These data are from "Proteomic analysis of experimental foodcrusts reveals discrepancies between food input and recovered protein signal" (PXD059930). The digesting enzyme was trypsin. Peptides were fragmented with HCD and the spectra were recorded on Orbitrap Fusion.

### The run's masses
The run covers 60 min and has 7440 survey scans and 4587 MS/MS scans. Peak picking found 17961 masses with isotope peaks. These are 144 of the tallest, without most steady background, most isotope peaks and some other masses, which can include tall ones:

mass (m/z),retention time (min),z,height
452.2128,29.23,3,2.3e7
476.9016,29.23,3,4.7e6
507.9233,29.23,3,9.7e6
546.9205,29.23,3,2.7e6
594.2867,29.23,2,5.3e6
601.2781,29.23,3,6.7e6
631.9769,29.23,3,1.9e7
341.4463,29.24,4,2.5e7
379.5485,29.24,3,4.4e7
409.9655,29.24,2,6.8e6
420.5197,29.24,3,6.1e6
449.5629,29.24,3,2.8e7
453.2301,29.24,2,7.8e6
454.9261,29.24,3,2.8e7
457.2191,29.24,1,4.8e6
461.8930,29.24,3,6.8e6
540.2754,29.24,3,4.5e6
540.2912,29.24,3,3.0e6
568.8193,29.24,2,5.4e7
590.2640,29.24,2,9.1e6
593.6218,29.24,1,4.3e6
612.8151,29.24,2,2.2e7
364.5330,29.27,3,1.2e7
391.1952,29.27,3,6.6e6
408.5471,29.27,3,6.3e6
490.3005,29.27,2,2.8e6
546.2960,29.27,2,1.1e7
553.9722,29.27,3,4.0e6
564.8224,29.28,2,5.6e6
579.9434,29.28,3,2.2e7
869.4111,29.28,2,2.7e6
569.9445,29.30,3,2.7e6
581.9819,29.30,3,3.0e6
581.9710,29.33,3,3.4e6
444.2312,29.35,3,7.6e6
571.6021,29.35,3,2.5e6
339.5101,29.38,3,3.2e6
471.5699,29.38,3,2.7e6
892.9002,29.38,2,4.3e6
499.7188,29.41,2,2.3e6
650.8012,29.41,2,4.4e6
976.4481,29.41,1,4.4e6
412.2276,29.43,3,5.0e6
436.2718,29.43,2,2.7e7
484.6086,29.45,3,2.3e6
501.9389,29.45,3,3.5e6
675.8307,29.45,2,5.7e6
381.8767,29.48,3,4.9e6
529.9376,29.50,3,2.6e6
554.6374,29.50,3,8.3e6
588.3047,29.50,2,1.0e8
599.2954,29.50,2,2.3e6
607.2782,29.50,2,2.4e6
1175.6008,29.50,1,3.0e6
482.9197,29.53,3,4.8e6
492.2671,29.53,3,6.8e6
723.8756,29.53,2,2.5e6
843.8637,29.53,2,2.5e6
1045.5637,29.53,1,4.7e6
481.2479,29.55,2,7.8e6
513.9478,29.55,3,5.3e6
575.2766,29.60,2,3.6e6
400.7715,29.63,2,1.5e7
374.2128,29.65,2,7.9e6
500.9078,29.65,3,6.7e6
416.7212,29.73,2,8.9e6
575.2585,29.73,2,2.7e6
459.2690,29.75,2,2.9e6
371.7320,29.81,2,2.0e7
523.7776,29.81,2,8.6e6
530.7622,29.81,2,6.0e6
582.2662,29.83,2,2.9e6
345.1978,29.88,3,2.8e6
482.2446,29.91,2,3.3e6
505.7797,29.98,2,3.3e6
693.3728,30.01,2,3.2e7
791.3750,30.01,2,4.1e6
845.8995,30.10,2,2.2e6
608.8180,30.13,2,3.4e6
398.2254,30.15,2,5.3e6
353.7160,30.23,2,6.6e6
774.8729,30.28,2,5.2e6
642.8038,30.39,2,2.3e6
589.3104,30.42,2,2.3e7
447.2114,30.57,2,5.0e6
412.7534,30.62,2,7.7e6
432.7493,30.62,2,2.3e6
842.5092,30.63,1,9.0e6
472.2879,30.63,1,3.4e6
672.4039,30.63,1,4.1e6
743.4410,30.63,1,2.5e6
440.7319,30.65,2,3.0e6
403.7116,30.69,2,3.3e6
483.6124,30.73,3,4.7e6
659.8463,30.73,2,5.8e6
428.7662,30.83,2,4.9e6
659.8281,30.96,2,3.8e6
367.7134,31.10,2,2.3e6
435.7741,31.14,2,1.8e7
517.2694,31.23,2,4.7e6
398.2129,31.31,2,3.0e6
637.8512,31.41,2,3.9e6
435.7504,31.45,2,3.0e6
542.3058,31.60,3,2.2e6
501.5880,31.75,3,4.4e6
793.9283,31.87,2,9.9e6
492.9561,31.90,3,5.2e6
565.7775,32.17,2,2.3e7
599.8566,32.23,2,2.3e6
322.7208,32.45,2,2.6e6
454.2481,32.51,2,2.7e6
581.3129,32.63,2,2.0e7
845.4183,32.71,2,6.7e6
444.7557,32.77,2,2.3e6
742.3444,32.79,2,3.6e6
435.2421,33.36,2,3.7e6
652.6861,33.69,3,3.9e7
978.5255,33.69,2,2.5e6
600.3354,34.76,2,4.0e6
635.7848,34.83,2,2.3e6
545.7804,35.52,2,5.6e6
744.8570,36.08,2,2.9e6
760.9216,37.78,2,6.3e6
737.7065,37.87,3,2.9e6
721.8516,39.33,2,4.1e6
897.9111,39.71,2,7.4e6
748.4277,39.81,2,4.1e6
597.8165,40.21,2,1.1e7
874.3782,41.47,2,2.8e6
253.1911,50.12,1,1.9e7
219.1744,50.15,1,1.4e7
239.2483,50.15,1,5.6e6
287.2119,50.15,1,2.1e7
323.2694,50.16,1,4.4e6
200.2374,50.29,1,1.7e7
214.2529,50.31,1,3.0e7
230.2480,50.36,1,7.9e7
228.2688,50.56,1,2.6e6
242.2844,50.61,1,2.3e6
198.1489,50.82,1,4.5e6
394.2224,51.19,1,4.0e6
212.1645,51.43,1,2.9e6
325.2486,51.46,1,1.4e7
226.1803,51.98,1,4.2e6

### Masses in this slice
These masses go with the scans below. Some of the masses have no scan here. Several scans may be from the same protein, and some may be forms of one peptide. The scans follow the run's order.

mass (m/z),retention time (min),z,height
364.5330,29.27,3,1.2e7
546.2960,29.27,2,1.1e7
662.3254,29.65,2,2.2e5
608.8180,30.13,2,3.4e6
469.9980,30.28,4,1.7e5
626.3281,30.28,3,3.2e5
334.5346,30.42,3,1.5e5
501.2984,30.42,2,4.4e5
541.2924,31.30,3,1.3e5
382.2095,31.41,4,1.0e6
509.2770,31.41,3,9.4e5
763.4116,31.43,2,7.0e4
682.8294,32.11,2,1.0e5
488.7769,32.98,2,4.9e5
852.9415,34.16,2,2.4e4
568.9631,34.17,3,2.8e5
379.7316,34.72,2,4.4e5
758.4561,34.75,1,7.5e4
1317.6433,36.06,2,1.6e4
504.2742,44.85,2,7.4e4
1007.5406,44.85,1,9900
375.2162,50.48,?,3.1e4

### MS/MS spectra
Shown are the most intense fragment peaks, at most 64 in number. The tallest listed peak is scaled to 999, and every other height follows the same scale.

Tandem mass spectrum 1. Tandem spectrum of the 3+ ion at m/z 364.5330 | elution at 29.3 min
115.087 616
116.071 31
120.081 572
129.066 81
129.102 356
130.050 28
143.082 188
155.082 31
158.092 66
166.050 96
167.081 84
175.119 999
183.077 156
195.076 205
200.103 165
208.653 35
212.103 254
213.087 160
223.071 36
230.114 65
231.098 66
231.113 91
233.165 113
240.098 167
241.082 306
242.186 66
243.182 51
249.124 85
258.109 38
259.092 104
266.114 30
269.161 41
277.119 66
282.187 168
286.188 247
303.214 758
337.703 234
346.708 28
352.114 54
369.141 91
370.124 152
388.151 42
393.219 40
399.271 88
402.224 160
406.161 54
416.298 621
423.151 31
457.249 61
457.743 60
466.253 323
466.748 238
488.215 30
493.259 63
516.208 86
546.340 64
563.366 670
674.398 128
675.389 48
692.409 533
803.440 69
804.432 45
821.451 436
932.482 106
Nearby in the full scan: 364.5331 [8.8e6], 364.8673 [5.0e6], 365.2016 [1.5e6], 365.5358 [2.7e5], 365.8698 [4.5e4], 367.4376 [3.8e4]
Fragment matches:
mz,ion
175.119,y1
303.214,y2
416.298,y3
208.653,y3^2+
563.366,y4
282.187,y4^2+
692.409,y5
346.708,y5^2+
821.451,y6
143.082,b2
158.092,y1-NH3
286.188,y2-NH3
399.271,y3-NH3
546.340,y4-NH3
674.398,y5-H2O
675.389,y5-NH3
337.703,y5-H2O^2+
803.440,y6-H2O
804.432,y6-NH3
402.224,y6-H2O^2+
932.482,y7-NH3
466.253,y7-H2O^2+
466.748,y7-NH3^2+
115.087,a2
200.103,AQ internal
230.114,QE-CO internal
231.098,EE-CO internal
240.098,QE-H2O internal
241.082,EE-H2O internal
242.186,IK internal
249.124,EF-CO internal
258.109,QE internal
259.092,EE internal
277.119,EF internal
388.151,EEF-H2O internal
406.161,EEF internal
120.081,imm F
Top candidate: AAQEEFIKR
ID confidence: almost certain
Protein: Fructose-bisphosphate aldolase A (B5DGM7, Salmo salar)

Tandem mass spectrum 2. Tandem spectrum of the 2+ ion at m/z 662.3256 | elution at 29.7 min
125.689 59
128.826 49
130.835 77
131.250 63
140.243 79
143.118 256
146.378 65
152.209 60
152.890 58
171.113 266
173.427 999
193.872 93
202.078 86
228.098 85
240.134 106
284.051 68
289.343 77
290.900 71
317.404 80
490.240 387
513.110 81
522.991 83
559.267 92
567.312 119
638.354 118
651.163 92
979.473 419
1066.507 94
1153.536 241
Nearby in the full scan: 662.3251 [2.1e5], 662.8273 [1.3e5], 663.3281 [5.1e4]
Fragment matches:
mz,ion
567.312,y5
638.354,y6
979.473,y9
490.240,y9^2+
1066.507,y10
1153.536,y11
171.113,b2
240.134,b3-H2O
143.118,a2
Top candidate: VASSPDEAYSVAK
ID confidence: highly likely
Protein: Succinate--CoA ligase [ADP-forming] subunit beta, mitochondrial (LOC106582245, A0A1S3NYZ3, Salmo salar)

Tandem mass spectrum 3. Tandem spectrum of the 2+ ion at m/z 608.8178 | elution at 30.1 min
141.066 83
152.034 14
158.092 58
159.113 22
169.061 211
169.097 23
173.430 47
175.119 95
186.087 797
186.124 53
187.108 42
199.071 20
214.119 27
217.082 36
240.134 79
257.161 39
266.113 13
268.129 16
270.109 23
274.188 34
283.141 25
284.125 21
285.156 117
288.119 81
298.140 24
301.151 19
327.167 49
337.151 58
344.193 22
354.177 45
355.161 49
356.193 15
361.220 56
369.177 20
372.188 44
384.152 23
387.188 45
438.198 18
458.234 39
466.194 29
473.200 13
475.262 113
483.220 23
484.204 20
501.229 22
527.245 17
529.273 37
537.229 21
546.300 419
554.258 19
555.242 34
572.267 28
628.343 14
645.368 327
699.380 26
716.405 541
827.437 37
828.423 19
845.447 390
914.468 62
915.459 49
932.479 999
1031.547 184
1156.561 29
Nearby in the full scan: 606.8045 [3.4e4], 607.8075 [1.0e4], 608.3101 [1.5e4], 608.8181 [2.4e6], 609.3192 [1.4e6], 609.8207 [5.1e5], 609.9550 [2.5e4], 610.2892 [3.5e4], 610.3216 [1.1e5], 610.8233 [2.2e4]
Fragment matches:
mz,ion
175.119,y1
274.188,y2
361.220,y3
475.262,y4
546.300,y5
645.368,y6
716.405,y7
845.447,y8
932.479,y9
1031.547,y10
186.087,b2
285.156,b3
372.188,b4
501.229,b5
572.267,b6
344.193,y3-NH3
458.234,y4-NH3
529.273,y5-NH3
628.343,y6-NH3
699.380,y7-NH3
827.437,y8-H2O
828.423,y8-NH3
914.468,y9-H2O
915.459,y9-NH3
169.061,b2-NH3
268.129,b3-NH3
354.177,b4-H2O
355.161,b4-NH3
483.220,b5-H2O
484.204,b5-NH3
554.258,b6-H2O
555.242,b6-NH3
158.092,a2
257.161,a3
159.113,VS-CO internal
169.097,VS-H2O internal
186.124,NV-CO internal
187.108,VS internal
199.071,SE-H2O internal
214.119,NV internal
217.082,SE internal
270.109,SEA-H2O internal
283.141,NVS-H2O internal
288.119,SEA internal
301.151,NVS internal
356.193,AVAN internal
387.188,VSEA internal
Top candidate: ANVSEAVANSVR
ID confidence: almost certain
Protein: Triosephosphate isomerase (LOC106583351, A0A1S3P5Q0, Salmo salar)

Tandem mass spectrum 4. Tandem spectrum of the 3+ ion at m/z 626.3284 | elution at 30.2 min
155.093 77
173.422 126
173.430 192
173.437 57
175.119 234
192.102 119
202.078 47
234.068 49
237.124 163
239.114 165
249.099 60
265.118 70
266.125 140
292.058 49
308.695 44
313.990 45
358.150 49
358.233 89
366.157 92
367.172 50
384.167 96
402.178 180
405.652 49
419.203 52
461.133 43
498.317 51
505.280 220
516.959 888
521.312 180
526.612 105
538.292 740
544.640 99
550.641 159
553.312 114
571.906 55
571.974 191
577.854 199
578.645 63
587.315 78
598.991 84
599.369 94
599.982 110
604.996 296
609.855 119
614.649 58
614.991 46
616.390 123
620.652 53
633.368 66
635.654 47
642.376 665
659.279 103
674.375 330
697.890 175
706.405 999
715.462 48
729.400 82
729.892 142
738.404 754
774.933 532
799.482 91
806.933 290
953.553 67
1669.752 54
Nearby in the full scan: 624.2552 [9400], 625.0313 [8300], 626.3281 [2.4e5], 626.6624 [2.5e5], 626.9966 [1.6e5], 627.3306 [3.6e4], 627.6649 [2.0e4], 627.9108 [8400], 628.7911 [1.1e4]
Fragment matches:
mz,ion
175.119,y1
616.390,y5
308.695,y5^2+
715.462,y6
358.233,y6^2+
553.312,y10^2+
609.855,y11^2+
674.375,y12^2+
738.404,y13^2+
806.933,y14^2+
538.292,y14^3+
571.974,y15^3+
265.118,b2
402.178,b3
659.279,b5
498.317,y4-NH3
599.369,y5-NH3
799.482,y7-NH3
521.312,y10-CH4SO^2+
577.854,y11-CH4SO^2+
642.376,y12-CH4SO^2+
706.405,y13-CH4SO^2+
729.400,y13-H2O^2+
729.892,y13-NH3^2+
774.933,y14-CH4SO^2+
384.167,b3-H2O
237.124,a2
604.996,precursor-CH4SO^3+
620.652,precursor-NH3^3+
367.172,THQ internal
Top candidate: YTHQEIAM[Oxidation]ATVTALRR
ID confidence: almost certain
Protein: Fructose-bisphosphate aldolase A (B5DGM7, Salmo salar)

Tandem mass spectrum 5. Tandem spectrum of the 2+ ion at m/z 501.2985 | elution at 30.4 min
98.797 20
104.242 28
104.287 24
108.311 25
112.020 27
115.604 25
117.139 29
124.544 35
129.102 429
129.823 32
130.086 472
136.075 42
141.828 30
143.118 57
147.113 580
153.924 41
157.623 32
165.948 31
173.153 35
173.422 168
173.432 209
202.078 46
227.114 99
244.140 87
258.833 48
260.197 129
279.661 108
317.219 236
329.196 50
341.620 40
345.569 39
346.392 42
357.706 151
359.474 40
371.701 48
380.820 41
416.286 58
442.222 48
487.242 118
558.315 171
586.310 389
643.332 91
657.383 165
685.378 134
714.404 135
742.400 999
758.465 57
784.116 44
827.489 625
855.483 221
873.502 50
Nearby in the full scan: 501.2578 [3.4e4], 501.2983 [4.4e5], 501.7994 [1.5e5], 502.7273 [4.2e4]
Fragment matches:
mz,ion
147.113,y1
260.197,y2
317.219,y3
416.286,y4
244.140,b2
487.242,b4
586.310,b5
685.378,b6
742.400,b7
371.701,b7^2+
855.483,b8
129.102,y1-H2O
130.086,y1-NH3
227.114,b2-NH3
558.315,a5
657.383,a6
714.404,a7
827.489,a8
Top candidate: SRGWVVGIK
ID confidence: almost certain
Protein: Fructose-bisphosphate aldolase A (B5DGM7, Salmo salar)

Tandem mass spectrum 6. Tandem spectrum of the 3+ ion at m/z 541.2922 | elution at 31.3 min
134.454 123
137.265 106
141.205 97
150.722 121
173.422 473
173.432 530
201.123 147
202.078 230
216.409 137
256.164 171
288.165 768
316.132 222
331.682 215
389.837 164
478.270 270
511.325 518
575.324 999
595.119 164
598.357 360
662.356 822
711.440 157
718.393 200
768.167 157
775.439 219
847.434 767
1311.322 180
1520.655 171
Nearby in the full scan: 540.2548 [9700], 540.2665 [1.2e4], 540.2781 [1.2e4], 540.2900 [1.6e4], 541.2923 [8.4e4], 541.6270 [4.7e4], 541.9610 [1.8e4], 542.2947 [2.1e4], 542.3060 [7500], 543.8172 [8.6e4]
Fragment matches:
mz,ion
478.270,y4
575.324,y5
288.165,y5^2+
662.356,y6
331.682,y6^2+
775.439,y7
718.393,b8
847.434,b9
511.325,y5-CH4SO
256.164,y5-CH4SO^2+
598.357,y6-CH4SO
711.440,y7-CH4SO
201.123,IS internal
316.132,PAM[Oxidation] internal
Top candidate: VKGGAFTGEISPAM[Oxidation]IK
ID confidence: highly likely
Protein: Triosephosphate isomerase (LOC106583351, A0A1S3P5Q0, Salmo salar)

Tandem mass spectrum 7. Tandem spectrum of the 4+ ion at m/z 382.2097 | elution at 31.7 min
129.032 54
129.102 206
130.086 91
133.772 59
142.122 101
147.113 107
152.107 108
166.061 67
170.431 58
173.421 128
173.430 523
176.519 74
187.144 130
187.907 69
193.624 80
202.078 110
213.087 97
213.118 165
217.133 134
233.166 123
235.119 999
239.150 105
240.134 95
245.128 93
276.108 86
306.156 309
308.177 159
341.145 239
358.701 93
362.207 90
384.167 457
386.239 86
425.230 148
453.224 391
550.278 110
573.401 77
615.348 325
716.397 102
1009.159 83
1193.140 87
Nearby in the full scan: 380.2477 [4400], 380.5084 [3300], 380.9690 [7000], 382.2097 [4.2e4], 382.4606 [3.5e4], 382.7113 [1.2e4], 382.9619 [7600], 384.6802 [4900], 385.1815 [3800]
Fragment matches:
mz,ion
147.113,y1
615.348,y5
308.177,y5^2+
716.397,y6
358.701,y6^2+
235.119,b2
306.156,b3
453.224,b4
550.278,b5
129.102,y1-H2O
130.086,y1-NH3
386.239,y3-NH3
193.624,y3-NH3^2+
425.230,a4
213.087,PD internal
217.133,FP-CO internal
245.128,FP internal
341.145,PDQ internal
362.207,FLT internal
Top candidate: PHAFPFLTPDQKK
ID confidence: almost certain
Protein: Fructose-bisphosphate aldolase A (B5DGM7, Salmo salar)

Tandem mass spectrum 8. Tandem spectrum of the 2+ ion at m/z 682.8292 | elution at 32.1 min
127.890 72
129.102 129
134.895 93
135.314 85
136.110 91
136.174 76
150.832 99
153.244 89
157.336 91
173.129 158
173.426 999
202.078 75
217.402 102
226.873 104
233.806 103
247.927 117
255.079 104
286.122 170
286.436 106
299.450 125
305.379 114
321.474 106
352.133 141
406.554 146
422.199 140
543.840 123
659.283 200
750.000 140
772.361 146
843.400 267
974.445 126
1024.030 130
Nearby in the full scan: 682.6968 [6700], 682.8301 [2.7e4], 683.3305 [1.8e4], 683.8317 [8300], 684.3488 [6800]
Fragment matches:
mz,ion
659.283,b5
772.361,b6
843.400,b7
422.199,b7^2+
974.445,b8
Top candidate: YTHQEIAMATVT
ID confidence: more likely than not
Protein: Fructose-bisphosphate aldolase A (B5DGM7, Salmo salar), if the peptide is right

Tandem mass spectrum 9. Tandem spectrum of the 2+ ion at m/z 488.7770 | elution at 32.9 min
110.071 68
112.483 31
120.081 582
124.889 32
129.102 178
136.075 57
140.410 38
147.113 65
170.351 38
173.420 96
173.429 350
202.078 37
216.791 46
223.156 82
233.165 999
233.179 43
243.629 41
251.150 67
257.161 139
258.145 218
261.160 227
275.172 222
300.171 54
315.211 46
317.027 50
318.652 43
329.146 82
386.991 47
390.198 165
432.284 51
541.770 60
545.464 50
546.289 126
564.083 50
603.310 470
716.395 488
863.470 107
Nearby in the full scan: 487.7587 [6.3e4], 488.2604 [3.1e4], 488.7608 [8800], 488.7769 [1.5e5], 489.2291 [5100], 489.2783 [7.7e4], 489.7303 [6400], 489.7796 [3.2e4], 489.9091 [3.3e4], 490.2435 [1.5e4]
Fragment matches:
mz,ion
147.113,y1
275.172,y2
390.198,y3
546.289,y5
603.310,y6
716.395,y7
863.470,y8
261.160,b2
129.102,y1-H2O
257.161,y2-H2O
258.145,y2-NH3
233.165,a2
329.146,GGVD internal
120.081,imm F
Top candidate: IFLGGVDQK
ID confidence: almost certain
Protein: ADP/ATP translocase (slc25a4, B5DGZ1, Salmo salar)

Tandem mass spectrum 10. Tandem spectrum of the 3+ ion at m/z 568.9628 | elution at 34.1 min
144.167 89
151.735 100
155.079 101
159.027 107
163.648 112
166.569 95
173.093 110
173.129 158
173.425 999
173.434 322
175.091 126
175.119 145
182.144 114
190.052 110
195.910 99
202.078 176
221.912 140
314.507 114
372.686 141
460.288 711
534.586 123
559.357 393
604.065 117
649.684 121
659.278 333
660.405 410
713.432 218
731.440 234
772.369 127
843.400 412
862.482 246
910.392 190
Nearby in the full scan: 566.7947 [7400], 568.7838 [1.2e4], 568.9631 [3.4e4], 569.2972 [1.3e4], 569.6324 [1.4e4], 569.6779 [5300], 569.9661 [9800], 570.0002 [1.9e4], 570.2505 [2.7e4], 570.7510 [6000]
Fragment matches:
mz,ion
175.119,y1
460.288,y4
559.357,y5
660.405,y6
731.440,y7
862.482,y8
659.278,b5
772.369,b6
843.400,b7
713.432,y7-H2O
173.093,AT internal
Top candidate: YTHQEIAMATVTALR
ID confidence: almost certain
Protein: Fructose-bisphosphate aldolase A (B5DGM7, Salmo salar)

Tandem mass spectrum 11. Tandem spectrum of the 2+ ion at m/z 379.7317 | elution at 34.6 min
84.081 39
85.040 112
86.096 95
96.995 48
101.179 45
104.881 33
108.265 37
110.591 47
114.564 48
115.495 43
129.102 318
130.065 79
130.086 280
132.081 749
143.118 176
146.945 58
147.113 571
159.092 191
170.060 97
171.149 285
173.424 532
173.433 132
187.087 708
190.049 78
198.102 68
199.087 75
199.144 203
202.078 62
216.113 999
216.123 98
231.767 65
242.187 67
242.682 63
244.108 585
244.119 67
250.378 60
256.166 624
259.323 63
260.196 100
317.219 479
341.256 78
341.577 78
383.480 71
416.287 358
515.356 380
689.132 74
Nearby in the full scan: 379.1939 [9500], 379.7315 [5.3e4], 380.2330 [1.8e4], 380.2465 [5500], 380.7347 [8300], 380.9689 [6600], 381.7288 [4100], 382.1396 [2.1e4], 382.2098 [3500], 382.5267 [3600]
Compared with scan 5, this peptide measures about 243.13 Da lighter. Shared peaks include that scan's y1, y2, y3 and y4. Moved by the same mass: scan 5's b4 to 244.108 (b2 here).
Fragment matches:
mz,ion
147.113,y1
260.196,y2
317.219,y3
416.287,y4
515.356,y5
244.108,b2
129.102,y1-H2O
130.086,y1-NH3
242.187,y2-H2O
216.113,a2
171.149,VV-CO internal
199.144,VV internal
256.166,VVG internal
84.081,imm K-NH3
86.096,imm L/I
159.092,imm W
Top candidate: GWVVGIK
ID confidence: almost certain
Protein: Fructose-bisphosphate aldolase A (B5DGM7, Salmo salar)

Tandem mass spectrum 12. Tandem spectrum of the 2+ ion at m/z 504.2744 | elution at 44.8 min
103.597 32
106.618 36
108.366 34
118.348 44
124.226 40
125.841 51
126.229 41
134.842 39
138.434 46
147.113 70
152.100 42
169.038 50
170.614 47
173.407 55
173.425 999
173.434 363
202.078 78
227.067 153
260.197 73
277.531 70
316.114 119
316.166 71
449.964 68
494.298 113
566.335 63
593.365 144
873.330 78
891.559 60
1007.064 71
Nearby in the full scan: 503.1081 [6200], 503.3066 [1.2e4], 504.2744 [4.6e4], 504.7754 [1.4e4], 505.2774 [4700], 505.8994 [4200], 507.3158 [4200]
Fragment matches:
mz,ion
147.113,y1
260.197,y2
494.298,y4
593.365,y5
316.114,b3
227.067,b2-H2O
Top candidate: [Acetyl]-SDAVVSFIK
ID confidence: almost certain
Protein: ADP/ATP translocase (slc25a4, B5DGZ1, Salmo salar)

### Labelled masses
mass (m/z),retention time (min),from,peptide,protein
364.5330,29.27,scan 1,AAQEEFIKR,Fructose-bisphosphate aldolase A (B5DGM7)
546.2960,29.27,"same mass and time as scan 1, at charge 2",AAQEEFIKR,Fructose-bisphosphate aldolase A (B5DGM7)
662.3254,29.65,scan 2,VASSPDEAYSVAK,"Succinate--CoA ligase [ADP-forming] subunit beta, mitochondrial (A0A1S3NYZ3)"
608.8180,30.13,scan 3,ANVSEAVANSVR,Triosephosphate isomerase (A0A1S3P5Q0)
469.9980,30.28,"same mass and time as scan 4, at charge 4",YTHQEIAM[Oxidation]ATVTALRR,Fructose-bisphosphate aldolase A (B5DGM7)
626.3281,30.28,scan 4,YTHQEIAM[Oxidation]ATVTALRR,Fructose-bisphosphate aldolase A (B5DGM7)
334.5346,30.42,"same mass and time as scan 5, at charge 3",SRGWVVGIK,Fructose-bisphosphate aldolase A (B5DGM7)
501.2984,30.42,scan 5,SRGWVVGIK,Fructose-bisphosphate aldolase A (B5DGM7)
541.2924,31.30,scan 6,VKGGAFTGEISPAM[Oxidation]IK,Triosephosphate isomerase (A0A1S3P5Q0)
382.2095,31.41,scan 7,PHAFPFLTPDQKK,Fructose-bisphosphate aldolase A (B5DGM7)
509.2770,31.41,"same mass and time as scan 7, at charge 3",PHAFPFLTPDQKK,Fructose-bisphosphate aldolase A (B5DGM7)
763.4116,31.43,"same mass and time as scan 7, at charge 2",PHAFPFLTPDQKK,Fructose-bisphosphate aldolase A (B5DGM7)
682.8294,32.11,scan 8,YTHQEIAMATVT (uncertain),"Fructose-bisphosphate aldolase A (B5DGM7), if the peptide is right"
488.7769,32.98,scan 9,IFLGGVDQK,slc25a4
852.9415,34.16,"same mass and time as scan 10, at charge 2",YTHQEIAMATVTALR,Fructose-bisphosphate aldolase A (B5DGM7)
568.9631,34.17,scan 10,YTHQEIAMATVTALR,Fructose-bisphosphate aldolase A (B5DGM7)
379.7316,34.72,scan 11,GWVVGIK,Fructose-bisphosphate aldolase A (B5DGM7)
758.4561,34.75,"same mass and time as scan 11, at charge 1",GWVVGIK,Fructose-bisphosphate aldolase A (B5DGM7)
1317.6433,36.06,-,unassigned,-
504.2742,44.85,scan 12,[Acetyl]-SDAVVSFIK,slc25a4
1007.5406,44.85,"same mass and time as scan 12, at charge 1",[Acetyl]-SDAVVSFIK,slc25a4
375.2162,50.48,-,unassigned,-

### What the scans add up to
- Scans 1, 4, 5, 7, 10 and 11: 6 peptides of Fructose-bisphosphate aldolase A (B5DGM7, Salmo salar). These scans cover residues 2-14, 100-108, 244-259 and 323-331 of its 363 residues. Scan 8 may belong here too.
- Scans 3 and 6: 2 peptides of Triosephosphate isomerase (LOC106583351, A0A1S3P5Q0, Salmo salar). These scans cover residues 68-83 and 193-204 of its 247 residues.
- Scans 9 and 12: 2 peptides of ADP/ATP translocase (slc25a4, B5DGZ1, Salmo salar). These scans cover residues 2-10 and 98-106 of its 298 residues.